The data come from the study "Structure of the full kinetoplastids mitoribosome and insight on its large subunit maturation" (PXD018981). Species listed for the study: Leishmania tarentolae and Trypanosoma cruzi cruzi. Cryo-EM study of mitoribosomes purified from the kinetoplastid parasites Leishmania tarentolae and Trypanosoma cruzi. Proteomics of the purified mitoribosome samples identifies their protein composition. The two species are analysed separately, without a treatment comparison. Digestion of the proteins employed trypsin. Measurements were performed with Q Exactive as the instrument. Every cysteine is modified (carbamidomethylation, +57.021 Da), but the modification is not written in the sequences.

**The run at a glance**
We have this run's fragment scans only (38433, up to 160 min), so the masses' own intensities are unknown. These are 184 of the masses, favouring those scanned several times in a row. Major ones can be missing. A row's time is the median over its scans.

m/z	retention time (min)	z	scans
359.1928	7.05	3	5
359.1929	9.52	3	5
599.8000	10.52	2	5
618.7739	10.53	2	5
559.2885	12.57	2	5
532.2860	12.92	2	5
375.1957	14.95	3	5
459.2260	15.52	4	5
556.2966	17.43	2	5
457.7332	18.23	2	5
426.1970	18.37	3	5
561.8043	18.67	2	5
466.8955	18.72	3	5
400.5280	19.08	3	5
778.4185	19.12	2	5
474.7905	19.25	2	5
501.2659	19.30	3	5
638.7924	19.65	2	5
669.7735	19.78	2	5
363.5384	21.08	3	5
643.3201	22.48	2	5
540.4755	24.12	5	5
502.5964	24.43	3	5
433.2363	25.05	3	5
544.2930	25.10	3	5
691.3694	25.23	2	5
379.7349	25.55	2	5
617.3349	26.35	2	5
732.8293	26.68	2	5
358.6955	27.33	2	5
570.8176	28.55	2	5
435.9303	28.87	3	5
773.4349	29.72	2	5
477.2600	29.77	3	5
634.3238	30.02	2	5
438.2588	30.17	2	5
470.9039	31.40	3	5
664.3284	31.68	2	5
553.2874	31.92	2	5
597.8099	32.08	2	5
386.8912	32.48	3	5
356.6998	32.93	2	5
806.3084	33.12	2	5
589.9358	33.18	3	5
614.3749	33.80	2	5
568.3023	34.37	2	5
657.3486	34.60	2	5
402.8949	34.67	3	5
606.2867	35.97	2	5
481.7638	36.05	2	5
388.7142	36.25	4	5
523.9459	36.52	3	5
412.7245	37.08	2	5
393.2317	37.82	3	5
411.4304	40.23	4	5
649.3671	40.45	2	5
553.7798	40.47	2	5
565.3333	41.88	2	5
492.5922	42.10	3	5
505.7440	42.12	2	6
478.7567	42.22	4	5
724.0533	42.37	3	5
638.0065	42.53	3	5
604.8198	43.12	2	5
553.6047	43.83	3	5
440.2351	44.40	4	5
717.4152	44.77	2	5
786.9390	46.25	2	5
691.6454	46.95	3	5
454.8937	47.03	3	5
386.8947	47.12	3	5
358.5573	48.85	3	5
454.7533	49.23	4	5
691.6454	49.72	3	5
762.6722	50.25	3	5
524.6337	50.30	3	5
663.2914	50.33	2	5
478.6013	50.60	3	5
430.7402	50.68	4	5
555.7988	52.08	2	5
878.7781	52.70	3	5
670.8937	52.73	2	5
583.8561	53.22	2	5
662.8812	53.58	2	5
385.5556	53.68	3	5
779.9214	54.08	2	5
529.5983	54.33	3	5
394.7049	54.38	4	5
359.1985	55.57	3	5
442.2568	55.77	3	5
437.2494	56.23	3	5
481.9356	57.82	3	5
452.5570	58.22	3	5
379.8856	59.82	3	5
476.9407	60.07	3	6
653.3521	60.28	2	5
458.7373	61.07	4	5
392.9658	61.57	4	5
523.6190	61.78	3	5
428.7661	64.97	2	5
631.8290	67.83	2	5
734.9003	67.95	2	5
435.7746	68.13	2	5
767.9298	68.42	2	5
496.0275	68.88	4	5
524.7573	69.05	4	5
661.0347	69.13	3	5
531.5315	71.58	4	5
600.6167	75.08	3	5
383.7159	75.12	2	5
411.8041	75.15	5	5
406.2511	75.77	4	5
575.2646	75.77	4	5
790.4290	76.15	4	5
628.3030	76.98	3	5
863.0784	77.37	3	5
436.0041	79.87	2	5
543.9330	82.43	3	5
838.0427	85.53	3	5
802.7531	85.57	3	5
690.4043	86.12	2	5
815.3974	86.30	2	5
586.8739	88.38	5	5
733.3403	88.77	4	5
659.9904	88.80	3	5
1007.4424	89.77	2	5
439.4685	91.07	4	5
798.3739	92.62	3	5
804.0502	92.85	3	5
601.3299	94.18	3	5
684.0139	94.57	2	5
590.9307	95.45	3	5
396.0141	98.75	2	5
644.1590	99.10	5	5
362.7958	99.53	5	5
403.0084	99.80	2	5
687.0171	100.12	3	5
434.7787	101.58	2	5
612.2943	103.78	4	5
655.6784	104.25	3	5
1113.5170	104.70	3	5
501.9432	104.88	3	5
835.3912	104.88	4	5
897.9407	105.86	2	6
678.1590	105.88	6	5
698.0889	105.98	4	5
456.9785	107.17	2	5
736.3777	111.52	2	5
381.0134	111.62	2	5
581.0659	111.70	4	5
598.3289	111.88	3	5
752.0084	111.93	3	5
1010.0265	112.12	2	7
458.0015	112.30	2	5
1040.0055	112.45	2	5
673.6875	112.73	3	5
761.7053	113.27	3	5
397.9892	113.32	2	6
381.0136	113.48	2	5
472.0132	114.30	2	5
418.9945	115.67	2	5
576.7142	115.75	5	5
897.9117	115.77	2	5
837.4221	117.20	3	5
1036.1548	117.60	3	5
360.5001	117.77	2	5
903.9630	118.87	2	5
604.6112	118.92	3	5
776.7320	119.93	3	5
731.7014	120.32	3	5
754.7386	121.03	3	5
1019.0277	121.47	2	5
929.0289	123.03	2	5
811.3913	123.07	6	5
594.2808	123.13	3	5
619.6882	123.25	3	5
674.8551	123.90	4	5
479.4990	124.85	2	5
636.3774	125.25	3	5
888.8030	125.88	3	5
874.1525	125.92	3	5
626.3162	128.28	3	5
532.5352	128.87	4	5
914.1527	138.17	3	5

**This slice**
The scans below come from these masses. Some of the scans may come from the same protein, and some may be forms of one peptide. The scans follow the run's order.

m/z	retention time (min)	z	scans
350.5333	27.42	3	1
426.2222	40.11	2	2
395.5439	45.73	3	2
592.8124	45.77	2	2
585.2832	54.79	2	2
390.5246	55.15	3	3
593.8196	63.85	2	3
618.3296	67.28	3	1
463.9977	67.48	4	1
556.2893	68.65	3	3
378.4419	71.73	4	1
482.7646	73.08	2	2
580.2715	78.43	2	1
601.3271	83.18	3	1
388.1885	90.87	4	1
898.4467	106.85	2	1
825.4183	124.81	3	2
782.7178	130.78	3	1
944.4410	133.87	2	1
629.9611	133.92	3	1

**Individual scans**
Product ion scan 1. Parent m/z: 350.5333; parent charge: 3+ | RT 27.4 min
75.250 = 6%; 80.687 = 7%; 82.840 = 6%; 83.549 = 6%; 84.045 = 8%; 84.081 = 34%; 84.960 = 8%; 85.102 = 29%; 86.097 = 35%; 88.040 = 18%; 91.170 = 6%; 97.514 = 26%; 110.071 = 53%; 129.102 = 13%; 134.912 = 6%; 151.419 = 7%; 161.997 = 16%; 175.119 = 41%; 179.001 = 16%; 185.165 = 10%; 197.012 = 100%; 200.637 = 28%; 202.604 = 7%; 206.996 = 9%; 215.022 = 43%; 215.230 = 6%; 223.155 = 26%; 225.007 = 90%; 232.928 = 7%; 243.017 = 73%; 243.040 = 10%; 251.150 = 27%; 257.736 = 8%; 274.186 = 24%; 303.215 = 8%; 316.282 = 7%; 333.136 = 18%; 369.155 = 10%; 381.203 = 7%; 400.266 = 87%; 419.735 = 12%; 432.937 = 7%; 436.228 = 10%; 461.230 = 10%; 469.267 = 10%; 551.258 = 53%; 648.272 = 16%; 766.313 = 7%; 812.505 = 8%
Match: HIGQDVPKR
How sure: high, 99%
Not ruled out: none
From: Uncharacterized protein (C3747_15g391, A0A2V2XAU4, Trypanosoma cruzi)
Peaks accounted for:
75.250 = 6% (unknown); 80.687 = 7% (unknown); 82.840 = 6% (unknown); 83.549 = 6% (unknown); 84.045 = 8% (imm. Q-NH3); 84.081 = 34% (imm. K-NH3); 84.960 = 8% (unknown); 85.102 = 29% (unknown); 86.097 = 35% (imm. L/I); 88.040 = 18% (imm. D); 91.170 = 6% (unknown); 97.514 = 26% (unknown); 110.071 = 53% (imm. H); 129.102 = 13% (unknown); 134.912 = 6% (unknown); 151.419 = 7% (unknown); 161.997 = 16% (unknown); 175.119 = 41% (y1); 179.001 = 16% (unknown); 185.165 = 10% (unknown); 197.012 = 100% (unknown); 200.637 = 28% (y3++); 202.604 = 7% (unknown); 206.996 = 9% (unknown); 215.022 = 43% (unknown); 215.230 = 6% (unknown); 223.155 = 26% (a2); 225.007 = 90% (unknown); 232.928 = 7% (unknown); 243.017 = 73% (unknown); 243.040 = 10% (unknown); 251.150 = 27% (b2); 257.736 = 8% (unknown); 274.186 = 24% (unknown); 303.215 = 8% (y2); 316.282 = 7% (unknown); 333.136 = 18% (unknown); 369.155 = 10% (unknown); 381.203 = 7% (unknown); 400.266 = 87% (y3); 419.735 = 12% (unknown); 432.937 = 7% (unknown); 436.228 = 10% (b4); 461.230 = 10% (unknown); 469.267 = 10% (unknown); 551.258 = 53% (b5); 648.272 = 16% (unknown); 766.313 = 7% (unknown); 812.505 = 8% (unknown)

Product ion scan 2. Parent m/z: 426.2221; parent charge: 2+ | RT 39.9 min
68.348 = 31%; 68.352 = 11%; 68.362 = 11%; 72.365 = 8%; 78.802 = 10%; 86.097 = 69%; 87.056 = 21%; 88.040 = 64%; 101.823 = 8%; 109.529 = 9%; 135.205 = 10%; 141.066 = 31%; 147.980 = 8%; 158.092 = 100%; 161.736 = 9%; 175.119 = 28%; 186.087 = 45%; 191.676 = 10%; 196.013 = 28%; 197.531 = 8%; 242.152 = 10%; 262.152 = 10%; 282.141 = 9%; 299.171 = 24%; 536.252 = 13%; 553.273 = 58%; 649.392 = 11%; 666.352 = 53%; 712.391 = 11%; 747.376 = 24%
Match: NALQYSR
How sure: fairly high, 90%
Not ruled out: none
From: Uncharacterized protein (C3747_15g391, A0A2V2XAU4, Trypanosoma cruzi)
Peaks accounted for:
68.348 = 31% (unknown); 68.352 = 11% (unknown); 68.362 = 11% (unknown); 72.365 = 8% (unknown); 78.802 = 10% (unknown); 86.097 = 69% (imm. L/I); 87.056 = 21% (a1); 88.040 = 64% (unknown); 101.823 = 8% (unknown); 109.529 = 9% (unknown); 135.205 = 10% (unknown); 141.066 = 31% (unknown); 147.980 = 8% (unknown); 158.092 = 100% (a2); 161.736 = 9% (unknown); 175.119 = 28% (y1); 186.087 = 45% (b2); 191.676 = 10% (unknown); 196.013 = 28% (unknown); 197.531 = 8% (unknown); 242.152 = 10% (int. LQ); 262.152 = 10% (y2); 282.141 = 9% (b3-NH3); 299.171 = 24% (b3); 536.252 = 13% (unknown); 553.273 = 58% (y4); 649.392 = 11% (unknown); 666.352 = 53% (y5); 712.391 = 11% (unknown); 747.376 = 24% (unknown)

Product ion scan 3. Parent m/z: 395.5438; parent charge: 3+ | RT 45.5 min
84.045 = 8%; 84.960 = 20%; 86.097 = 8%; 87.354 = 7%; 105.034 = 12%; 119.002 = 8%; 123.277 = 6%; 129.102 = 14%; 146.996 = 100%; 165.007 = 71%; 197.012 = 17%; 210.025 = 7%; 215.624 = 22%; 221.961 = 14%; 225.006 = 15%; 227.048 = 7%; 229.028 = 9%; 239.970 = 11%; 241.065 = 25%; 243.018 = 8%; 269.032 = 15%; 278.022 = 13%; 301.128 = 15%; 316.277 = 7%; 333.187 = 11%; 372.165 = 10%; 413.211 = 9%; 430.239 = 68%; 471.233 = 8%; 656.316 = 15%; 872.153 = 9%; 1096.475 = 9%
Match: YHAVQGVPGTR
How sure: high, 99%
Not ruled out: none
From: Uncharacterized protein (C3747_15g391, A0A2V2XAU4, Trypanosoma cruzi)
Peaks accounted for:
84.045 = 8% (imm. Q-NH3); 84.960 = 20% (unknown); 86.097 = 8% (unknown); 87.354 = 7% (unknown); 105.034 = 12% (unknown); 119.002 = 8% (unknown); 123.277 = 6% (unknown); 129.102 = 14% (unknown); 146.996 = 100% (unknown); 165.007 = 71% (unknown); 197.012 = 17% (unknown); 210.025 = 7% (unknown); 215.624 = 22% (y4++); 221.961 = 14% (unknown); 225.006 = 15% (unknown); 227.048 = 7% (unknown); 229.028 = 9% (unknown); 239.970 = 11% (unknown); 241.065 = 25% (unknown); 243.018 = 8% (unknown); 269.032 = 15% (unknown); 278.022 = 13% (unknown); 301.128 = 15% (b2); 316.277 = 7% (unknown); 333.187 = 11% (y3); 372.165 = 10% (b3); 413.211 = 9% (y4-NH3); 430.239 = 68% (y4); 471.233 = 8% (b4); 656.316 = 15% (b6); 872.153 = 9% (unknown); 1096.475 = 9% (unknown)

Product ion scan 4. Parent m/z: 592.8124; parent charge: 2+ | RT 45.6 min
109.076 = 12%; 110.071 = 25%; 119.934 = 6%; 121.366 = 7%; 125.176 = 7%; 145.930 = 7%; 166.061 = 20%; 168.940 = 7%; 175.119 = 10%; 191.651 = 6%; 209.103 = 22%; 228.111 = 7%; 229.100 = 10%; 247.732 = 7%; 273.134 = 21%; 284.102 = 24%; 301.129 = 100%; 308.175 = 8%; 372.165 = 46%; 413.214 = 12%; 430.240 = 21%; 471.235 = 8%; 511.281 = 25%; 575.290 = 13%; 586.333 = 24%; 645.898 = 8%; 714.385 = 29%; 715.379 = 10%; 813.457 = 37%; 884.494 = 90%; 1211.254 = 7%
The same neutral mass as scan 3, at another charge and at about the same time. Recurring here: scan 3's b2, b3, b4 and y4.
Match: YHAVQGVPGTR
How sure: high, 99%
Not ruled out: none
From: Uncharacterized protein (C3747_15g391, A0A2V2XAU4, Trypanosoma cruzi)
Peaks accounted for:
109.076 = 12% (unknown); 110.071 = 25% (imm. H); 119.934 = 6% (unknown); 121.366 = 7% (unknown); 125.176 = 7% (unknown); 145.930 = 7% (unknown); 166.061 = 20% (unknown); 168.940 = 7% (unknown); 175.119 = 10% (y1); 191.651 = 6% (unknown); 209.103 = 22% (int. HA); 228.111 = 7% (unknown); 229.100 = 10% (unknown); 247.732 = 7% (unknown); 273.134 = 21% (a2); 284.102 = 24% (unknown); 301.129 = 100% (b2); 308.175 = 8% (unknown); 372.165 = 46% (b3); 413.214 = 12% (y4-NH3); 430.240 = 21% (y4); 471.235 = 8% (b4); 511.281 = 25% (y10++); 575.290 = 13% (unknown); 586.333 = 24% (y6); 645.898 = 8% (unknown); 714.385 = 29% (y7); 715.379 = 10% (unknown); 813.457 = 37% (y8); 884.494 = 90% (y9); 1211.254 = 7% (unknown)

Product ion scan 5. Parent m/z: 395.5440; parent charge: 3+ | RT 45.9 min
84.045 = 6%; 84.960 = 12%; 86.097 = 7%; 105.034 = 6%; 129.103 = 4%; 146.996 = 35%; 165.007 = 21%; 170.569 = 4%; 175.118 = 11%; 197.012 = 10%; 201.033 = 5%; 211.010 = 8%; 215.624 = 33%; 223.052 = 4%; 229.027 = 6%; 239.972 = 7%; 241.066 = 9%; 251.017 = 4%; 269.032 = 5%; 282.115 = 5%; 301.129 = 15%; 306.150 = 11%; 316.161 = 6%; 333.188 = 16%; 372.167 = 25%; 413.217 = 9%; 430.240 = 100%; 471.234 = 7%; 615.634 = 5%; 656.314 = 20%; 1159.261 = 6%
The same neutral mass as scan 4, in a different charge state and at about the same time. The peaks in common include that scan's b2, b3, b4, y1 and y4.
Match: YHAVQGVPGTR
How sure: high, 99%
Not ruled out: none
From: Uncharacterized protein (C3747_15g391, A0A2V2XAU4, Trypanosoma cruzi)
Peaks accounted for:
84.045 = 6% (imm. Q-NH3); 84.960 = 12% (unknown); 86.097 = 7% (unknown); 105.034 = 6% (unknown); 129.103 = 4% (unknown); 146.996 = 35% (unknown); 165.007 = 21% (unknown); 170.569 = 4% (unknown); 175.118 = 11% (y1); 197.012 = 10% (unknown); 201.033 = 5% (unknown); 211.010 = 8% (unknown); 215.624 = 33% (y4++); 223.052 = 4% (unknown); 229.027 = 6% (unknown); 239.972 = 7% (unknown); 241.066 = 9% (unknown); 251.017 = 4% (unknown); 269.032 = 5% (unknown); 282.115 = 5% (unknown); 301.129 = 15% (b2); 306.150 = 11% (unknown); 316.161 = 6% (y3-NH3); 333.188 = 16% (y3); 372.167 = 25% (b3); 413.217 = 9% (y4-NH3); 430.240 = 100% (y4); 471.234 = 7% (b4); 615.634 = 5% (unknown); 656.314 = 20% (b6); 1159.261 = 6% (unknown)

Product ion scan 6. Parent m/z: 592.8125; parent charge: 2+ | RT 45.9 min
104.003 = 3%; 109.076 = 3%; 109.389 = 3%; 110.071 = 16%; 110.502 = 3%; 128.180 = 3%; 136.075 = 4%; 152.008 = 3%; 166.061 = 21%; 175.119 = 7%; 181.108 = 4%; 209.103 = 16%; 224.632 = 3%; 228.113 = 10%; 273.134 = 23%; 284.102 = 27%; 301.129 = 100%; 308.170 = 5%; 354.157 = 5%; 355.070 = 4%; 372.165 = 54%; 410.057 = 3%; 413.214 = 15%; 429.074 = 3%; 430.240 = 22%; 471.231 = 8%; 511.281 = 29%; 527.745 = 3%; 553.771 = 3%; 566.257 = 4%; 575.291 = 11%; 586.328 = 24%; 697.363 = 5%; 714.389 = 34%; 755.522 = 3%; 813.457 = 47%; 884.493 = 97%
Same precursor as scan 4 and at about the same time. The peaks in common include scan 4's b4, y1, y4, y6, y7, y8, y9 and y10++.
Match: YHAVQGVPGTR
How sure: high, 99%
Not ruled out: none
From: Uncharacterized protein (C3747_15g391, A0A2V2XAU4, Trypanosoma cruzi)
Peaks accounted for:
104.003 = 3% (unknown); 109.076 = 3% (unknown); 109.389 = 3% (unknown); 110.071 = 16% (imm. H); 110.502 = 3% (unknown); 128.180 = 3% (unknown); 136.075 = 4% (imm. Y); 152.008 = 3% (unknown); 166.061 = 21% (unknown); 175.119 = 7% (y1); 181.108 = 4% (int. HA-CO); 209.103 = 16% (int. HA); 224.632 = 3% (unknown); 228.113 = 10% (unknown); 273.134 = 23% (a2); 284.102 = 27% (unknown); 301.129 = 100% (b2); 308.170 = 5% (int. HAV); 354.157 = 5% (b3-H2O); 355.070 = 4% (unknown); 372.165 = 54% (b3); 410.057 = 3% (unknown); 413.214 = 15% (y4-NH3); 429.074 = 3% (unknown); 430.240 = 22% (y4); 471.231 = 8% (b4); 511.281 = 29% (y10++); 527.745 = 3% (unknown); 553.771 = 3% (unknown); 566.257 = 4% (unknown); 575.291 = 11% (unknown); 586.328 = 24% (y6); 697.363 = 5% (y7-NH3); 714.389 = 34% (y7); 755.522 = 3% (unknown); 813.457 = 47% (y8); 884.493 = 97% (y9)

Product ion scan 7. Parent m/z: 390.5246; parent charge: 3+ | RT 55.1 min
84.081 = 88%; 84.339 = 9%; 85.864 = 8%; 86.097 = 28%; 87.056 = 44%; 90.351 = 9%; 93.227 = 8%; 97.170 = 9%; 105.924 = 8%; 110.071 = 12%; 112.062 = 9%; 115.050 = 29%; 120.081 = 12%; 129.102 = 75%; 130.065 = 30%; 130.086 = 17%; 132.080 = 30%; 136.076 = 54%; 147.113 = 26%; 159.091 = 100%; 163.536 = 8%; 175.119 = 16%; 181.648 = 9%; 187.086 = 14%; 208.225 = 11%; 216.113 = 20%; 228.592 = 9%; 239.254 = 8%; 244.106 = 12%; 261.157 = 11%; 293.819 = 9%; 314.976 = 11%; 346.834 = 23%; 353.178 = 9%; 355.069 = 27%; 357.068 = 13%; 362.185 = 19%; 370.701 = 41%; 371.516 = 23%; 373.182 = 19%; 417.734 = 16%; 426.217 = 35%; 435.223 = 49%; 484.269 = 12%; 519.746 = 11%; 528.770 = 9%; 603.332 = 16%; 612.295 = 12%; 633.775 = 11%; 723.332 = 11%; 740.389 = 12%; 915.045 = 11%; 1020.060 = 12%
Match: GGWEHRWNK
How sure: high, 99%
Not ruled out: none
From: Uncharacterized protein (C3747_15g391, A0A2V2XAU4, Trypanosoma cruzi)
Peaks accounted for:
84.081 = 88% (imm. K-NH3); 84.339 = 9% (unknown); 85.864 = 8% (unknown); 86.097 = 28% (unknown); 87.056 = 44% (a2); 90.351 = 9% (unknown); 93.227 = 8% (unknown); 97.170 = 9% (unknown); 105.924 = 8% (unknown); 110.071 = 12% (imm. H); 112.062 = 9% (unknown); 115.050 = 29% (b2); 120.081 = 12% (unknown); 129.102 = 75% (y1-H2O); 130.065 = 30% (unknown); 130.086 = 17% (y1-NH3); 132.080 = 30% (unknown); 136.076 = 54% (unknown); 147.113 = 26% (y1); 159.091 = 100% (imm. W); 163.536 = 8% (unknown); 175.119 = 16% (unknown); 181.648 = 9% (unknown); 187.086 = 14% (unknown); 208.225 = 11% (unknown); 216.113 = 20% (unknown); 228.592 = 9% (unknown); 239.254 = 8% (unknown); 244.106 = 12% (unknown); 261.157 = 11% (y2); 293.819 = 9% (unknown); 314.976 = 11% (unknown); 346.834 = 23% (unknown); 353.178 = 9% (unknown); 355.069 = 27% (unknown); 357.068 = 13% (unknown); 362.185 = 19% (y5-NH3++); 370.701 = 41% (y5++); 371.516 = 23% (y8+++); 373.182 = 19% (unknown); 417.734 = 16% (unknown); 426.217 = 35% (y6-H2O++); 435.223 = 49% (y6++); 484.269 = 12% (unknown); 519.746 = 11% (y7-NH3++); 528.770 = 9% (unknown); 603.332 = 16% (y4); 612.295 = 12% (unknown); 633.775 = 11% (unknown); 723.332 = 11% (b6); 740.389 = 12% (y5); 915.045 = 11% (unknown); 1020.060 = 12% (unknown)

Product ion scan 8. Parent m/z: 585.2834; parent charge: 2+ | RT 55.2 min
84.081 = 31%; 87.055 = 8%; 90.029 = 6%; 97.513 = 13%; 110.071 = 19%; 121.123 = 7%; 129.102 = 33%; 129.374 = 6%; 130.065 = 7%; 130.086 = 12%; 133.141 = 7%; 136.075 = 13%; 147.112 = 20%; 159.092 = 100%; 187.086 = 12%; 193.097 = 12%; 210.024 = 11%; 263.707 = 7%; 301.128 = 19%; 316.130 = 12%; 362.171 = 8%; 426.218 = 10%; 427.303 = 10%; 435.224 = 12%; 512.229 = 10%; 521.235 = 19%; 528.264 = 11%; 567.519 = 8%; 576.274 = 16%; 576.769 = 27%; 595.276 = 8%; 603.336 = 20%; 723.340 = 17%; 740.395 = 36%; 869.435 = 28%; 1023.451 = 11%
The same neutral mass as scan 7, in a different charge state and at about the same time. Recurring here: that scan's b6, y1, y4, y5 and y6++.
Match: GGWEHRWNK
How sure: high, 99%
Not ruled out: none
From: Uncharacterized protein (C3747_15g391, A0A2V2XAU4, Trypanosoma cruzi)
Peaks accounted for:
84.081 = 31% (imm. K-NH3); 87.055 = 8% (a2); 90.029 = 6% (unknown); 97.513 = 13% (unknown); 110.071 = 19% (imm. H); 121.123 = 7% (unknown); 129.102 = 33% (y1-H2O); 129.374 = 6% (unknown); 130.065 = 7% (unknown); 130.086 = 12% (y1-NH3); 133.141 = 7% (unknown); 136.075 = 13% (unknown); 147.112 = 20% (y1); 159.092 = 100% (imm. W); 187.086 = 12% (unknown); 193.097 = 12% (unknown); 210.024 = 11% (unknown); 263.707 = 7% (unknown); 301.128 = 19% (b3); 316.130 = 12% (int. WE); 362.171 = 8% (b6++); 426.218 = 10% (y6-H2O++); 427.303 = 10% (unknown); 435.224 = 12% (y6++); 512.229 = 10% (b8++); 521.235 = 19% (unknown); 528.264 = 11% (y7++); 567.519 = 8% (unknown); 576.274 = 16% (parent-H2O++); 576.769 = 27% (parent-NH3++); 595.276 = 8% (unknown); 603.336 = 20% (y4); 723.340 = 17% (b6); 740.395 = 36% (y5); 869.435 = 28% (y6); 1023.451 = 11% (b8)

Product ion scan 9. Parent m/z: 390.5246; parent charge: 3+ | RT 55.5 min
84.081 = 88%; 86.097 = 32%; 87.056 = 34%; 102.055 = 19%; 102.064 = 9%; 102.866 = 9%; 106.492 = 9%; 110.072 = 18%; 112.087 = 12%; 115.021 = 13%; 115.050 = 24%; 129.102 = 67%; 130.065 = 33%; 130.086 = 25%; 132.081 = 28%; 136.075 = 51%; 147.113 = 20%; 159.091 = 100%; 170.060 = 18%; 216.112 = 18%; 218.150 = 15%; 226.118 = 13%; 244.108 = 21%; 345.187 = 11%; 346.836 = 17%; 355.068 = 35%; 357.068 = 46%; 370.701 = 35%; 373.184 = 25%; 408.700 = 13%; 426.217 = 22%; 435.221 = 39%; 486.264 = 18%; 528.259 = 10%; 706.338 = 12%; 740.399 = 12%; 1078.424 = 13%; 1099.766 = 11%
The same precursor as scan 7 and at about the same time. Recurring here: scan 7's b2, y1, y5, y5++ and y6++.
Match: GGWEHRWNK
How sure: high, 99%
Not ruled out: none
From: Uncharacterized protein (C3747_15g391, A0A2V2XAU4, Trypanosoma cruzi)
Peaks accounted for:
84.081 = 88% (imm. K-NH3); 86.097 = 32% (unknown); 87.056 = 34% (a2); 102.055 = 19% (imm. E); 102.064 = 9% (unknown); 102.866 = 9% (unknown); 106.492 = 9% (unknown); 110.072 = 18% (imm. H); 112.087 = 12% (imm. R-NH3); 115.021 = 13% (unknown); 115.050 = 24% (b2); 129.102 = 67% (y1-H2O); 130.065 = 33% (unknown); 130.086 = 25% (y1-NH3); 132.081 = 28% (unknown); 136.075 = 51% (unknown); 147.113 = 20% (y1); 159.091 = 100% (imm. W); 170.060 = 18% (unknown); 216.112 = 18% (unknown); 218.150 = 15% (unknown); 226.118 = 13% (unknown); 244.108 = 21% (unknown); 345.187 = 11% (unknown); 346.836 = 17% (unknown); 355.068 = 35% (unknown); 357.068 = 46% (unknown); 370.701 = 35% (y5++); 373.184 = 25% (unknown); 408.700 = 13% (unknown); 426.217 = 22% (y6-H2O++); 435.221 = 39% (y6++); 486.264 = 18% (unknown); 528.259 = 10% (y7++); 706.338 = 12% (unknown); 740.399 = 12% (y5); 1078.424 = 13% (unknown); 1099.766 = 11% (unknown)

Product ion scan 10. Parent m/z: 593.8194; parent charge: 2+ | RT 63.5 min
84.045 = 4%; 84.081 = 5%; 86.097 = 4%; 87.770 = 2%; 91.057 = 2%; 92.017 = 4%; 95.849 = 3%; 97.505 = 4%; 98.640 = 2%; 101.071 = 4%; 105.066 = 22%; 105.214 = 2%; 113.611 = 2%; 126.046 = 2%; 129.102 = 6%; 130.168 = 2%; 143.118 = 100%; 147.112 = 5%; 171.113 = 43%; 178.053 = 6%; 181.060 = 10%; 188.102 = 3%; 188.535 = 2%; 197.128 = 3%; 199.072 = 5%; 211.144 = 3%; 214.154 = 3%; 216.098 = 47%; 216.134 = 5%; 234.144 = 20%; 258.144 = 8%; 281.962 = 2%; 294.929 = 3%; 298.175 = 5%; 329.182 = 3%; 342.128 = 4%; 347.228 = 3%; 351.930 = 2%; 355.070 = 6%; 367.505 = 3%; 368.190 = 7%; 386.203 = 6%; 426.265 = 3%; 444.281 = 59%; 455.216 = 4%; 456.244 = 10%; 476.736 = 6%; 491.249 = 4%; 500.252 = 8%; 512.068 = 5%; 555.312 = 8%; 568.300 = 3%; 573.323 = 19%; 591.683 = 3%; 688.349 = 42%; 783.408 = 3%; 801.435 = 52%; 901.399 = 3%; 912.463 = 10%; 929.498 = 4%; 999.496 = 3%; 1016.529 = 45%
Match: AVSQIDEPLSK
How sure: high, 99%
Not ruled out: none
From: Uncharacterized protein (C3747_15g391, A0A2V2XAU4, Trypanosoma cruzi)
Peaks accounted for:
84.045 = 4% (imm. E-H2O); 84.081 = 5% (imm. K-NH3); 86.097 = 4% (imm. L/I); 87.770 = 2% (unknown); 91.057 = 2% (unknown); 92.017 = 4% (unknown); 95.849 = 3% (unknown); 97.505 = 4% (unknown); 98.640 = 2% (unknown); 101.071 = 4% (imm. Q); 105.066 = 22% (unknown); 105.214 = 2% (unknown); 113.611 = 2% (unknown); 126.046 = 2% (unknown); 129.102 = 6% (y1-H2O); 130.168 = 2% (unknown); 143.118 = 100% (a2); 147.112 = 5% (y1); 171.113 = 43% (b2); 178.053 = 6% (unknown); 181.060 = 10% (unknown); 188.102 = 3% (int. SQ-CO); 188.535 = 2% (unknown); 197.128 = 3% (unknown); 199.072 = 5% (unknown); 211.144 = 3% (int. PL); 214.154 = 3% (unknown); 216.098 = 47% (int. SQ); 216.134 = 5% (y2-H2O); 234.144 = 20% (y2); 258.144 = 8% (b3); 281.962 = 2% (unknown); 294.929 = 3% (unknown); 298.175 = 5% (int. PLS); 329.182 = 3% (int. SQI); 342.128 = 4% (int. DEP); 347.228 = 3% (y3); 351.930 = 2% (unknown); 355.070 = 6% (unknown); 367.505 = 3% (unknown); 368.190 = 7% (b4-H2O); 386.203 = 6% (b4); 426.265 = 3% (unknown); 444.281 = 59% (y4); 455.216 = 4% (int. IDEP); 456.244 = 10% (y8-H2O++); 476.736 = 6% (unknown); 491.249 = 4% (unknown); 500.252 = 8% (y9-NH3++); 512.068 = 5% (unknown); 555.312 = 8% (y5-H2O); 568.300 = 3% (unknown); 573.323 = 19% (y5); 591.683 = 3% (unknown); 688.349 = 42% (y6); 783.408 = 3% (unknown); 801.435 = 52% (y7); 901.399 = 3% (unknown); 912.463 = 10% (y8-NH3); 929.498 = 4% (y8); 999.496 = 3% (y9-NH3); 1016.529 = 45% (y9)

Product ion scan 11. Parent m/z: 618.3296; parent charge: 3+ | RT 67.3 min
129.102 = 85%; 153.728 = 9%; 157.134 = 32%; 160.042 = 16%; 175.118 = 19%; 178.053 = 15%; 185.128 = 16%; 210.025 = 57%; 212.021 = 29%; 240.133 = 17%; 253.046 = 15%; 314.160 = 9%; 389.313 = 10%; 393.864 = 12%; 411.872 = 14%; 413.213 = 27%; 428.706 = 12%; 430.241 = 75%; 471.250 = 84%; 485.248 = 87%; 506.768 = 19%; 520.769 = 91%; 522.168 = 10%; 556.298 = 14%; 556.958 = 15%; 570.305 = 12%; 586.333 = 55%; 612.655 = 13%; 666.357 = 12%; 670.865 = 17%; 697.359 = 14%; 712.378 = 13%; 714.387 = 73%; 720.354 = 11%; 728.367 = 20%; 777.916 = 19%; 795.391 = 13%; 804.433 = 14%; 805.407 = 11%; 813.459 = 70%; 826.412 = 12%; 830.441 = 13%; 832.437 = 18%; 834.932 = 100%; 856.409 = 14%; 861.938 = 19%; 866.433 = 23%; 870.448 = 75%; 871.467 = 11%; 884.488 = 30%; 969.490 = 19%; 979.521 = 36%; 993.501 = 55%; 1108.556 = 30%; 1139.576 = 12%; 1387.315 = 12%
Compared with scan 6, this peptide measures about 668.36 Da heavier. The peaks in common include that scan's y1, y4, y6, y7, y8 and y9. Shifted by that mass: that scan's b2 to 969.490 (b8 here), b4 to 1139.576 (b10 here).
Match: LANVDRYHAVQGVPGTR
How sure: high, 99%
Not ruled out: none
From: Uncharacterized protein (C3747_15g391, A0A2V2XAU4, Trypanosoma cruzi)
Peaks accounted for:
129.102 = 85% (unknown); 153.728 = 9% (unknown); 157.134 = 32% (a2); 160.042 = 16% (unknown); 175.118 = 19% (y1); 178.053 = 15% (unknown); 185.128 = 16% (b2); 210.025 = 57% (unknown); 212.021 = 29% (unknown); 240.133 = 17% (unknown); 253.046 = 15% (unknown); 314.160 = 9% (unknown); 389.313 = 10% (unknown); 393.864 = 12% (unknown); 411.872 = 14% (unknown); 413.213 = 27% (y4-NH3); 428.706 = 12% (unknown); 430.241 = 75% (y4); 471.250 = 84% (unknown); 485.248 = 87% (b8++); 506.768 = 19% (unknown); 520.769 = 91% (b9++); 522.168 = 10% (unknown); 556.298 = 14% (unknown); 556.958 = 15% (y15+++); 570.305 = 12% (b10++); 586.333 = 55% (y6); 612.655 = 13% (parent-NH3+++); 666.357 = 12% (unknown); 670.865 = 17% (y12++); 697.359 = 14% (y7-NH3); 712.378 = 13% (b13++); 714.387 = 73% (y7); 720.354 = 11% (unknown); 728.367 = 20% (y13++); 777.916 = 19% (y14++); 795.391 = 13% (unknown); 804.433 = 14% (a7); 805.407 = 11% (unknown); 813.459 = 70% (y8); 826.412 = 12% (y15-NH3++); 830.441 = 13% (unknown); 832.437 = 18% (b7); 834.932 = 100% (y15++); 856.409 = 14% (unknown); 861.938 = 19% (y16-NH3++); 866.433 = 23% (unknown); 870.448 = 75% (y16++); 871.467 = 11% (unknown); 884.488 = 30% (y9); 969.490 = 19% (b8); 979.521 = 36% (unknown); 993.501 = 55% (unknown); 1108.556 = 30% (unknown); 1139.576 = 12% (b10); 1387.315 = 12% (unknown)

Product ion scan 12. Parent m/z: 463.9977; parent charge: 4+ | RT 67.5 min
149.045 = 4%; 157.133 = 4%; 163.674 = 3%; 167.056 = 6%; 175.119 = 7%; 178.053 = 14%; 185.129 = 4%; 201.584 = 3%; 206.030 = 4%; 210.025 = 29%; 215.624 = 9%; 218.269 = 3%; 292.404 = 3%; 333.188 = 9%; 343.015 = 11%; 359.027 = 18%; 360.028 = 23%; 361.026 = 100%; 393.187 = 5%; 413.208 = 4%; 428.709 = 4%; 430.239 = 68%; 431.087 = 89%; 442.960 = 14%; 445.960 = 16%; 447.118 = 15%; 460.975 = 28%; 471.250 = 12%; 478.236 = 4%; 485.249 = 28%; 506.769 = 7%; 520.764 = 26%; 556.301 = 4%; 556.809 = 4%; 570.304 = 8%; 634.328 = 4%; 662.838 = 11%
Same neutral mass as scan 11, in a different charge state and at about the same time. The peaks in common include that scan's b2, b8++, b9++, b10++, y1 and y4.
Match: LANVDRYHAVQGVPGTR
How sure: fairly high, 90%
Not ruled out: none
From: Uncharacterized protein (C3747_15g391, A0A2V2XAU4, Trypanosoma cruzi)
Peaks accounted for:
149.045 = 4% (unknown); 157.133 = 4% (a2); 163.674 = 3% (unknown); 167.056 = 6% (unknown); 175.119 = 7% (y1); 178.053 = 14% (unknown); 185.129 = 4% (b2); 201.584 = 3% (unknown); 206.030 = 4% (unknown); 210.025 = 29% (unknown); 215.624 = 9% (y4++); 218.269 = 3% (unknown); 292.404 = 3% (unknown); 333.188 = 9% (y3); 343.015 = 11% (unknown); 359.027 = 18% (unknown); 360.028 = 23% (unknown); 361.026 = 100% (unknown); 393.187 = 5% (unknown); 413.208 = 4% (y4-NH3); 428.709 = 4% (unknown); 430.239 = 68% (y4); 431.087 = 89% (unknown); 442.960 = 14% (unknown); 445.960 = 16% (unknown); 447.118 = 15% (unknown); 460.975 = 28% (unknown); 471.250 = 12% (unknown); 478.236 = 4% (unknown); 485.249 = 28% (b8++); 506.769 = 7% (unknown); 520.764 = 26% (b9++); 556.301 = 4% (unknown); 556.809 = 4% (unknown); 570.304 = 8% (b10++); 634.328 = 4% (b11++); 662.838 = 11% (b12++)

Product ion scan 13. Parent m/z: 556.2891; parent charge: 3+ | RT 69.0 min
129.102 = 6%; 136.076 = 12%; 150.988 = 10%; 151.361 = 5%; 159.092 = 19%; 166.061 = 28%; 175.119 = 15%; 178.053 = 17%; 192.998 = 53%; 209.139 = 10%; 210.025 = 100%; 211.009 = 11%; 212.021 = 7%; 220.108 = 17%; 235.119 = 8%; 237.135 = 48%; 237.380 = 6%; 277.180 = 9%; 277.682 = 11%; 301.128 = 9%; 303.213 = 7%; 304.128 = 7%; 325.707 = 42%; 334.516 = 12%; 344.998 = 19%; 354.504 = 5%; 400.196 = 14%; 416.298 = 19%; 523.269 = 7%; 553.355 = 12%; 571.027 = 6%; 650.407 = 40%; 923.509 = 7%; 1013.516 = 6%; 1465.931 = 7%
Match: VHYTGWGTDPHLKR
How sure: high, 99%
Not ruled out: none
From: Uncharacterized protein (C3747_15g391, A0A2V2XAU4, Trypanosoma cruzi)
Peaks accounted for:
129.102 = 6% (unknown); 136.076 = 12% (imm. Y); 150.988 = 10% (unknown); 151.361 = 5% (unknown); 159.092 = 19% (imm. W); 166.061 = 28% (unknown); 175.119 = 15% (y1); 178.053 = 17% (unknown); 192.998 = 53% (unknown); 209.139 = 10% (a2); 210.025 = 100% (unknown); 211.009 = 11% (unknown); 212.021 = 7% (unknown); 220.108 = 17% (unknown); 235.119 = 8% (int. PH); 237.135 = 48% (b2); 237.380 = 6% (unknown); 277.180 = 9% (y4++); 277.682 = 11% (unknown); 301.128 = 9% (int. HY); 303.213 = 7% (y2); 304.128 = 7% (unknown); 325.707 = 42% (y5++); 334.516 = 12% (unknown); 344.998 = 19% (unknown); 354.504 = 5% (unknown); 400.196 = 14% (b3); 416.298 = 19% (y3); 523.269 = 7% (unknown); 553.355 = 12% (y4); 571.027 = 6% (unknown); 650.407 = 40% (y5); 923.509 = 7% (y8); 1013.516 = 6% (unknown); 1465.931 = 7% (unknown)

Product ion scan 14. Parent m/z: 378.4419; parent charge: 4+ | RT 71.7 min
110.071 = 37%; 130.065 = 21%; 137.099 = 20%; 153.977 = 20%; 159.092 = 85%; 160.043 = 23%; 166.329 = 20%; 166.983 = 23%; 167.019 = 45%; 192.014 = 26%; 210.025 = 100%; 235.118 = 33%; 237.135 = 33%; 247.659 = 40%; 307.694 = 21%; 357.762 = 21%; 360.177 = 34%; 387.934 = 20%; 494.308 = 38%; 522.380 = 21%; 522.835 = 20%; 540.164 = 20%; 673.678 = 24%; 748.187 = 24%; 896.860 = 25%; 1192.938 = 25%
Relative to scan 13, the neutral mass is about 156.11 Da lighter. Recurring here: scan 13's b2. Moved by the same mass, divided by the ion's charge: that scan's y5 to 494.308 (y4 here), y5++ to 247.659 (y4++ here).
Match: VHYTGWGTDPHLK
How sure: low, 60%
Not ruled out: none
From: Uncharacterized protein (C3747_15g391, A0A2V2XAU4, Trypanosoma cruzi), if the peptide is right
Peaks accounted for:
110.071 = 37% (imm. H); 130.065 = 21% (unknown); 137.099 = 20% (unknown); 153.977 = 20% (unknown); 159.092 = 85% (imm. W); 160.043 = 23% (unknown); 166.329 = 20% (unknown); 166.983 = 23% (unknown); 167.019 = 45% (unknown); 192.014 = 26% (unknown); 210.025 = 100% (unknown); 235.118 = 33% (unknown); 237.135 = 33% (b2); 247.659 = 40% (y4++); 307.694 = 21% (unknown); 357.762 = 21% (unknown); 360.177 = 34% (unknown); 387.934 = 20% (unknown); 494.308 = 38% (y4); 522.380 = 21% (unknown); 522.835 = 20% (unknown); 540.164 = 20% (unknown); 673.678 = 24% (unknown); 748.187 = 24% (unknown); 896.860 = 25% (unknown); 1192.938 = 25% (unknown)

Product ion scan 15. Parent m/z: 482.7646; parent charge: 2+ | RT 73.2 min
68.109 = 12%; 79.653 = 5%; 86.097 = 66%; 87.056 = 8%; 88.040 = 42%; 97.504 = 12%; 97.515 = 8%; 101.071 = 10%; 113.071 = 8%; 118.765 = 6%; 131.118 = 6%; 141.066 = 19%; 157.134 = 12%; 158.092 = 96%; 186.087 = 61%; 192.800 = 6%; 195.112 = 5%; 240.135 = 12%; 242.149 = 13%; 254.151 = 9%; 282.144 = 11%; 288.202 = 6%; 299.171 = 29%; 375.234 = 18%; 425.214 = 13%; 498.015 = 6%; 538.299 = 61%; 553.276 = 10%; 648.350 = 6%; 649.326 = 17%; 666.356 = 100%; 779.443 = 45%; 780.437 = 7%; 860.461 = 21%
Against scan 2, the neutral mass is about 113.08 Da heavier. Recurring here: that scan's b2 and b3. Moved by the same mass: that scan's y1 to 288.202 (y2 here), y2 to 375.234 (y3 here), y4 to 666.356 (y5 here), y5 to 779.443 (y6 here).
Match: NALQYSRI
How sure: high, 99%
Not ruled out: none
From: Uncharacterized protein (C3747_15g391, A0A2V2XAU4, Trypanosoma cruzi)
Peaks accounted for:
68.109 = 12% (unknown); 79.653 = 5% (unknown); 86.097 = 66% (imm. L/I); 87.056 = 8% (a1); 88.040 = 42% (unknown); 97.504 = 12% (unknown); 97.515 = 8% (unknown); 101.071 = 10% (imm. Q); 113.071 = 8% (unknown); 118.765 = 6% (unknown); 131.118 = 6% (unknown); 141.066 = 19% (unknown); 157.134 = 12% (unknown); 158.092 = 96% (a2); 186.087 = 61% (b2); 192.800 = 6% (unknown); 195.112 = 5% (unknown); 240.135 = 12% (unknown); 242.149 = 13% (int. LQ); 254.151 = 9% (unknown); 282.144 = 11% (b3-NH3); 288.202 = 6% (y2); 299.171 = 29% (b3); 375.234 = 18% (y3); 425.214 = 13% (unknown); 498.015 = 6% (unknown); 538.299 = 61% (y4); 553.276 = 10% (unknown); 648.350 = 6% (y5-H2O); 649.326 = 17% (y5-NH3); 666.356 = 100% (y5); 779.443 = 45% (y6); 780.437 = 7% (unknown); 860.461 = 21% (unknown)

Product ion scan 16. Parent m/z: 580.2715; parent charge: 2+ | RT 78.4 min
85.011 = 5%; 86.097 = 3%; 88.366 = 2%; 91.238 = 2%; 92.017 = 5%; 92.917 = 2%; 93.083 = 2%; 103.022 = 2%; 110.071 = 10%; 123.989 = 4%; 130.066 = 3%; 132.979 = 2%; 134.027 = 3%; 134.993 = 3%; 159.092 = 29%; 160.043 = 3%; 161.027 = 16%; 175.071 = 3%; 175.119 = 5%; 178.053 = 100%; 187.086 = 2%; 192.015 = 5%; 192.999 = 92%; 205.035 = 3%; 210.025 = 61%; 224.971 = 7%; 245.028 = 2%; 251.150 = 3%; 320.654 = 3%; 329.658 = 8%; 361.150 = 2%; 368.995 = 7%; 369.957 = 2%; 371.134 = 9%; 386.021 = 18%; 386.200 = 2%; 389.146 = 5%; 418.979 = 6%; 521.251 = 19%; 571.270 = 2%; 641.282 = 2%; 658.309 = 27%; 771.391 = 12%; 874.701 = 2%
Match: DSWLHSVCR
How sure: fairly high, 95%
Not ruled out: none
From: Uncharacterized protein (C3747_15g391, A0A2V2XAU4, Trypanosoma cruzi)
Peaks accounted for:
85.011 = 5% (unknown); 86.097 = 3% (imm. L/I); 88.366 = 2% (unknown); 91.238 = 2% (unknown); 92.017 = 5% (unknown); 92.917 = 2% (unknown); 93.083 = 2% (unknown); 103.022 = 2% (unknown); 110.071 = 10% (imm. H); 123.989 = 4% (unknown); 130.066 = 3% (unknown); 132.979 = 2% (unknown); 134.027 = 3% (unknown); 134.993 = 3% (unknown); 159.092 = 29% (imm. W); 160.043 = 3% (unknown); 161.027 = 16% (unknown); 175.071 = 3% (a2); 175.119 = 5% (y1); 178.053 = 100% (unknown); 187.086 = 2% (unknown); 192.015 = 5% (unknown); 192.999 = 92% (unknown); 205.035 = 3% (unknown); 210.025 = 61% (unknown); 224.971 = 7% (unknown); 245.028 = 2% (unknown); 251.150 = 3% (unknown); 320.654 = 3% (y5-H2O++); 329.658 = 8% (y5++); 361.150 = 2% (a3); 368.995 = 7% (unknown); 369.957 = 2% (unknown); 371.134 = 9% (b3-H2O); 386.021 = 18% (unknown); 386.200 = 2% (y6++); 389.146 = 5% (b3); 418.979 = 6% (unknown); 521.251 = 19% (y4); 571.270 = 2% (parent-H2O++); 641.282 = 2% (y5-NH3); 658.309 = 27% (y5); 771.391 = 12% (y6); 874.701 = 2% (unknown)

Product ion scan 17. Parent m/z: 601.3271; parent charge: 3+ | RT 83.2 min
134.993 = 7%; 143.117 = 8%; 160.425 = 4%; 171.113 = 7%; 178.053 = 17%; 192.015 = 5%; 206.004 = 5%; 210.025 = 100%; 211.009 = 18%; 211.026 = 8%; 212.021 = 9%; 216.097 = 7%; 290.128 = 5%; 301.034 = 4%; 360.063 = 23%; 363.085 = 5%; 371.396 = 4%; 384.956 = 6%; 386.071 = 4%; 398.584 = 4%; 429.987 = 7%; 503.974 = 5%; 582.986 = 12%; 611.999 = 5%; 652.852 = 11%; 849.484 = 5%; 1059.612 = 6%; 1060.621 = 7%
Compared with scan 10, this peptide measures about 615.34 Da heavier. Shared peaks include that scan's b2. Shifted by that mass: scan 10's y2 to 849.484 (y8 here), y4 to 1059.612 (y10 here).
Match: AVSQIDEPLSKTISGTR
How sure: low, 60%
Not ruled out: none
From: Uncharacterized protein (C3747_15g391, A0A2V2XAU4, Trypanosoma cruzi), if the peptide is right
Peaks accounted for:
134.993 = 7% (unknown); 143.117 = 8% (a2); 160.425 = 4% (unknown); 171.113 = 7% (b2); 178.053 = 17% (unknown); 192.015 = 5% (unknown); 206.004 = 5% (unknown); 210.025 = 100% (unknown); 211.009 = 18% (unknown); 211.026 = 8% (unknown); 212.021 = 9% (unknown); 216.097 = 7% (unknown); 290.128 = 5% (unknown); 301.034 = 4% (unknown); 360.063 = 23% (unknown); 363.085 = 5% (unknown); 371.396 = 4% (unknown); 384.956 = 6% (unknown); 386.071 = 4% (unknown); 398.584 = 4% (unknown); 429.987 = 7% (unknown); 503.974 = 5% (unknown); 582.986 = 12% (unknown); 611.999 = 5% (unknown); 652.852 = 11% (unknown); 849.484 = 5% (y8); 1059.612 = 6% (y10); 1060.621 = 7% (y10 13C)

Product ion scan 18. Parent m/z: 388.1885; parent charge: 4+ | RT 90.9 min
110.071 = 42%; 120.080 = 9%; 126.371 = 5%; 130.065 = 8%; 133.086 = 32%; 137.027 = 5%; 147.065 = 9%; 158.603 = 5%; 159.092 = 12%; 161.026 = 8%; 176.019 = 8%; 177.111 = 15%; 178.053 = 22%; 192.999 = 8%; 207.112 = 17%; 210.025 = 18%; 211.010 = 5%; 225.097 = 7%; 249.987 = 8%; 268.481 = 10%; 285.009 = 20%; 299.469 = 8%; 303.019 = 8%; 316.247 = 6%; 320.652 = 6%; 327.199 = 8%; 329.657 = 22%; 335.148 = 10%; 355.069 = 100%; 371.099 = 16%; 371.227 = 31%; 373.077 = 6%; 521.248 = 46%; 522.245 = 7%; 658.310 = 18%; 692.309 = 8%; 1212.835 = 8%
Against scan 16, the neutral mass is about 390.20 Da heavier. Recurring here: that scan's y4, y5 and y5++.
Match: SFRDSWLHSVCR
How sure: fairly high, 90%
Not ruled out: none
From: Uncharacterized protein (C3747_15g391, A0A2V2XAU4, Trypanosoma cruzi)
Peaks accounted for:
110.071 = 42% (imm. H); 120.080 = 9% (imm. F); 126.371 = 5% (unknown); 130.065 = 8% (unknown); 133.086 = 32% (unknown); 137.027 = 5% (unknown); 147.065 = 9% (unknown); 158.603 = 5% (unknown); 159.092 = 12% (imm. W); 161.026 = 8% (unknown); 176.019 = 8% (unknown); 177.111 = 15% (unknown); 178.053 = 22% (unknown); 192.999 = 8% (unknown); 207.112 = 17% (a2); 210.025 = 18% (unknown); 211.010 = 5% (unknown); 225.097 = 7% (unknown); 249.987 = 8% (unknown); 268.481 = 10% (unknown); 285.009 = 20% (unknown); 299.469 = 8% (unknown); 303.019 = 8% (unknown); 316.247 = 6% (unknown); 320.652 = 6% (y5-H2O++); 327.199 = 8% (unknown); 329.657 = 22% (y5++); 335.148 = 10% (y2); 355.069 = 100% (unknown); 371.099 = 16% (unknown); 371.227 = 31% (unknown); 373.077 = 6% (unknown); 521.248 = 46% (y4); 522.245 = 7% (unknown); 658.310 = 18% (y5); 692.309 = 8% (unknown); 1212.835 = 8% (unknown)

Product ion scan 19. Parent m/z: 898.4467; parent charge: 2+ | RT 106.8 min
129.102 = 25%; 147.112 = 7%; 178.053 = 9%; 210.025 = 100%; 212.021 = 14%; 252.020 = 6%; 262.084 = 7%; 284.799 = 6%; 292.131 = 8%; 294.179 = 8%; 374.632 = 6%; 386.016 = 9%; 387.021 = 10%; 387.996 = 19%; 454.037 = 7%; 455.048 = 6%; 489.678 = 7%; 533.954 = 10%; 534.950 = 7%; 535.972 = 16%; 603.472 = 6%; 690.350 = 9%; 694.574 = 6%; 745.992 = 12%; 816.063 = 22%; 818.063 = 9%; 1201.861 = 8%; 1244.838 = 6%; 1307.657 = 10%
Match: KVTCFQYNQYGLFK
How sure: low, 60%
Not ruled out: none
From: Uncharacterized protein (C3747_15g391, A0A2V2XAU4, Trypanosoma cruzi), if the peptide is right
Peaks accounted for:
129.102 = 25% (y1-H2O); 147.112 = 7% (y1); 178.053 = 9% (unknown); 210.025 = 100% (unknown); 212.021 = 14% (unknown); 252.020 = 6% (unknown); 262.084 = 7% (unknown); 284.799 = 6% (unknown); 292.131 = 8% (unknown); 294.179 = 8% (y2); 374.632 = 6% (unknown); 386.016 = 9% (unknown); 387.021 = 10% (unknown); 387.996 = 19% (unknown); 454.037 = 7% (unknown); 455.048 = 6% (unknown); 489.678 = 7% (unknown); 533.954 = 10% (unknown); 534.950 = 7% (unknown); 535.972 = 16% (unknown); 603.472 = 6% (unknown); 690.350 = 9% (unknown); 694.574 = 6% (unknown); 745.992 = 12% (unknown); 816.063 = 22% (unknown); 818.063 = 9% (unknown); 1201.861 = 8% (unknown); 1244.838 = 6% (unknown); 1307.657 = 10% (y10)

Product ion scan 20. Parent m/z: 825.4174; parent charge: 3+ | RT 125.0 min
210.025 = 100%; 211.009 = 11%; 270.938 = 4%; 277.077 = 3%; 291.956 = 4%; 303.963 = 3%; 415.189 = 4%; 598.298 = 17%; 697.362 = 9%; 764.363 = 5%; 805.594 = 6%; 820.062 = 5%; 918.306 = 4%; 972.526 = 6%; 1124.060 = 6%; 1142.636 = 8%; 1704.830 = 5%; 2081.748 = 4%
Match: KVTCFQYNQYGLFKVPYYR
How sure: fairly high, 90%
Not ruled out: none
From: Uncharacterized protein (C3747_15g391, A0A2V2XAU4, Trypanosoma cruzi)
Peaks accounted for:
210.025 = 100% (unknown); 211.009 = 11% (unknown); 270.938 = 4% (unknown); 277.077 = 3% (unknown); 291.956 = 4% (unknown); 303.963 = 3% (unknown); 415.189 = 4% (unknown); 598.298 = 17% (y4); 697.362 = 9% (y5); 764.363 = 5% (b6); 805.594 = 6% (unknown); 820.062 = 5% (unknown); 918.306 = 4% (unknown); 972.526 = 6% (y7); 1124.060 = 6% (unknown); 1142.636 = 8% (y9); 1704.830 = 5% (unknown); 2081.748 = 4% (unknown)

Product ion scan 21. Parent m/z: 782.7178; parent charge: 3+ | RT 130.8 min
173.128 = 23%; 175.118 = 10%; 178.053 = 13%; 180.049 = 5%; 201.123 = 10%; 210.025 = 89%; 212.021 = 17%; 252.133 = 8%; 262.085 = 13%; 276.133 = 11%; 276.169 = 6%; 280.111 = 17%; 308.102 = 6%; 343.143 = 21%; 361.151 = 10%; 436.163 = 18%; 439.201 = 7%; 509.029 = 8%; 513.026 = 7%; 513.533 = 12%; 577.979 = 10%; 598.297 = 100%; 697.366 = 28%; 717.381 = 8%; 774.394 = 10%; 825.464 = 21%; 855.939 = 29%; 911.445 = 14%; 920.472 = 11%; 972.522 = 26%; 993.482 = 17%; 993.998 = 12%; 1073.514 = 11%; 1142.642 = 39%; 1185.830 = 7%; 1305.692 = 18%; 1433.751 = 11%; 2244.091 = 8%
Against scan 20, the neutral mass is about 128.10 Da lighter. Recurring here: scan 20's y4, y5, y7 and y9.
Match: VTCFQYNQYGLFKVPYYR
How sure: high, 99%
Not ruled out: none
From: Uncharacterized protein (C3747_15g391, A0A2V2XAU4, Trypanosoma cruzi)
Peaks accounted for:
173.128 = 23% (a2); 175.118 = 10% (y1); 178.053 = 13% (unknown); 180.049 = 5% (unknown); 201.123 = 10% (b2); 210.025 = 89% (unknown); 212.021 = 17% (unknown); 252.133 = 8% (unknown); 262.085 = 13% (int. TC); 276.133 = 11% (int. FQ); 276.169 = 6% (int. FK); 280.111 = 17% (unknown); 308.102 = 6% (unknown); 343.143 = 21% (b3-H2O); 361.151 = 10% (b3); 436.163 = 18% (int. CFQ); 439.201 = 7% (unknown); 509.029 = 8% (unknown); 513.026 = 7% (unknown); 513.533 = 12% (unknown); 577.979 = 10% (unknown); 598.297 = 100% (y4); 697.366 = 28% (y5); 717.381 = 8% (y11++); 774.394 = 10% (y12++); 825.464 = 21% (y6); 855.939 = 29% (y13++); 911.445 = 14% (y14-NH3++); 920.472 = 11% (unknown); 972.522 = 26% (y7); 993.482 = 17% (y15++); 993.998 = 12% (unknown); 1073.514 = 11% (y16++); 1142.642 = 39% (y9); 1185.830 = 7% (unknown); 1305.692 = 18% (y10); 1433.751 = 11% (y11); 2244.091 = 8% (unknown)

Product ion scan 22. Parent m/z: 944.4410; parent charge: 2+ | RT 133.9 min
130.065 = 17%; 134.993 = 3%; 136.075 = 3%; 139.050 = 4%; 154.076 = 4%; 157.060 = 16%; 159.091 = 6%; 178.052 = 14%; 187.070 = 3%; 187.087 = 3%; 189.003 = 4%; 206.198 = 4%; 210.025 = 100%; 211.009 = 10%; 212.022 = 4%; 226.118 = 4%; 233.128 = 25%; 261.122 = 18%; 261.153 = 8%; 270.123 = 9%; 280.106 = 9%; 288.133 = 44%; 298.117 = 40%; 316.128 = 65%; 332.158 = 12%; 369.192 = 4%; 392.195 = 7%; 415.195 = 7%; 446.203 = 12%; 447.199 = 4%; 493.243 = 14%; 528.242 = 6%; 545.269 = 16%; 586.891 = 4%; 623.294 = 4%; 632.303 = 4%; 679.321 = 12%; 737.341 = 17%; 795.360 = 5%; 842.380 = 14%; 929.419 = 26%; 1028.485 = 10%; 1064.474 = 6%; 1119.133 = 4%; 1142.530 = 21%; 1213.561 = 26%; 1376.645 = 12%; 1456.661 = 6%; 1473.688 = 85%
Match: EWVPYANVSYWTMNK
How sure: high, 99%
Not ruled out: none
From: Uncharacterized protein (C3747_15g391, A0A2V2XAU4, Trypanosoma cruzi)
Peaks accounted for:
130.065 = 17% (unknown); 134.993 = 3% (unknown); 136.075 = 3% (imm. Y); 139.050 = 4% (unknown); 154.076 = 4% (unknown); 157.060 = 16% (unknown); 159.091 = 6% (imm. W); 178.052 = 14% (unknown); 187.070 = 3% (unknown); 187.087 = 3% (unknown); 189.003 = 4% (unknown); 206.198 = 4% (unknown); 210.025 = 100% (unknown); 211.009 = 10% (unknown); 212.022 = 4% (unknown); 226.118 = 4% (unknown); 233.128 = 25% (int. PY-CO); 261.122 = 18% (int. PY); 261.153 = 8% (y2); 270.123 = 9% (unknown); 280.106 = 9% (unknown); 288.133 = 44% (a2); 298.117 = 40% (b2-H2O); 316.128 = 65% (b2); 332.158 = 12% (int. PYA); 369.192 = 4% (unknown); 392.195 = 7% (y3); 415.195 = 7% (b3); 446.203 = 12% (int. PYAN); 447.199 = 4% (unknown); 493.243 = 14% (y4); 528.242 = 6% (unknown); 545.269 = 16% (int. PYANV); 586.891 = 4% (unknown); 623.294 = 4% (unknown); 632.303 = 4% (int. PYANVS); 679.321 = 12% (y5); 737.341 = 17% (y12++); 795.360 = 5% (unknown); 842.380 = 14% (y6); 929.419 = 26% (y7); 1028.485 = 10% (y8); 1064.474 = 6% (unknown); 1119.133 = 4% (unknown); 1142.530 = 21% (y9); 1213.561 = 26% (y10); 1376.645 = 12% (y11); 1456.661 = 6% (y12-NH3); 1473.688 = 85% (y12)

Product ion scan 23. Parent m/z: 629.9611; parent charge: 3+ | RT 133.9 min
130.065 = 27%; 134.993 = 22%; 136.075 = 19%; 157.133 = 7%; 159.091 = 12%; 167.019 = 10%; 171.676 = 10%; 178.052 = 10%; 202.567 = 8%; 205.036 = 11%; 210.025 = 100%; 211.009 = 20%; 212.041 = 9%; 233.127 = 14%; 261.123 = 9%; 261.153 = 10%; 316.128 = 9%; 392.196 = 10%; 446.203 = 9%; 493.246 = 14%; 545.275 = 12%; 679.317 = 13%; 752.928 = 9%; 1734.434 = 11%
The same neutral mass as scan 22, at another charge and at about the same time. Recurring here: that scan's b2, y2, y3, y4 and y5.
Match: EWVPYANVSYWTMNK
How sure: fairly high, 90%
Not ruled out: none
From: Uncharacterized protein (C3747_15g391, A0A2V2XAU4, Trypanosoma cruzi)
Peaks accounted for:
130.065 = 27% (unknown); 134.993 = 22% (unknown); 136.075 = 19% (imm. Y); 157.133 = 7% (unknown); 159.091 = 12% (imm. W); 167.019 = 10% (unknown); 171.676 = 10% (unknown); 178.052 = 10% (unknown); 202.567 = 8% (unknown); 205.036 = 11% (unknown); 210.025 = 100% (unknown); 211.009 = 20% (unknown); 212.041 = 9% (unknown); 233.127 = 14% (unknown); 261.123 = 9% (unknown); 261.153 = 10% (y2); 316.128 = 9% (b2); 392.196 = 10% (y3); 446.203 = 9% (int. PYAN); 493.246 = 14% (y4); 545.275 = 12% (unknown); 679.317 = 13% (y5); 752.928 = 9% (unknown); 1734.434 = 11% (unknown)

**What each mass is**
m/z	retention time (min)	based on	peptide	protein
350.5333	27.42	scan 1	HIGQDVPKR	Uncharacterized protein (A0A2V2XAU4)
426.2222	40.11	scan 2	NALQYSR	Uncharacterized protein (A0A2V2XAU4)
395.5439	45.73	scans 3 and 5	YHAVQGVPGTR	Uncharacterized protein (A0A2V2XAU4)
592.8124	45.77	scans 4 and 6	YHAVQGVPGTR	Uncharacterized protein (A0A2V2XAU4)
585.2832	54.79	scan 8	GGWEHRWNK	Uncharacterized protein (A0A2V2XAU4)
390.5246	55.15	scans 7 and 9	GGWEHRWNK	Uncharacterized protein (A0A2V2XAU4)
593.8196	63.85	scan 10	AVSQIDEPLSK	Uncharacterized protein (A0A2V2XAU4)
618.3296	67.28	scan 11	LANVDRYHAVQGVPGTR	Uncharacterized protein (A0A2V2XAU4)
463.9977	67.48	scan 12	LANVDRYHAVQGVPGTR	Uncharacterized protein (A0A2V2XAU4)
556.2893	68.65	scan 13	VHYTGWGTDPHLKR	Uncharacterized protein (A0A2V2XAU4)
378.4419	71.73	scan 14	VHYTGWGTDPHLK (uncertain)	Uncharacterized protein (A0A2V2XAU4), if the peptide is right
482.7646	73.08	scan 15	NALQYSRI	Uncharacterized protein (A0A2V2XAU4)
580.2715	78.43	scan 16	DSWLHSVCR	Uncharacterized protein (A0A2V2XAU4)
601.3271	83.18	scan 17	AVSQIDEPLSKTISGTR (uncertain)	Uncharacterized protein (A0A2V2XAU4), if the peptide is right
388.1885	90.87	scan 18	SFRDSWLHSVCR	Uncharacterized protein (A0A2V2XAU4)
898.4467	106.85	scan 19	KVTCFQYNQYGLFK (uncertain)	Uncharacterized protein (A0A2V2XAU4), if the peptide is right
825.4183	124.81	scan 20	KVTCFQYNQYGLFKVPYYR	Uncharacterized protein (A0A2V2XAU4)
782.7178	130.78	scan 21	VTCFQYNQYGLFKVPYYR	Uncharacterized protein (A0A2V2XAU4)
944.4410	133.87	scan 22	EWVPYANVSYWTMNK	Uncharacterized protein (A0A2V2XAU4)
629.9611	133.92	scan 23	EWVPYANVSYWTMNK	Uncharacterized protein (A0A2V2XAU4)

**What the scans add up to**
- Scans 1, 2, 3, 4, 5, 6, 7, 8, 9, 10, 11, 12, 13, 15, 16, 18, 20, 21, 22 and 23: 13 peptides of Uncharacterized protein (C3747_15g391, A0A2V2XAU4, Trypanosoma cruzi). These scans cover residues 12-20, 35-57, 70-120, 132-154 and 159-166 of its 166 residues. Scans 14, 17 and 19 may belong here too.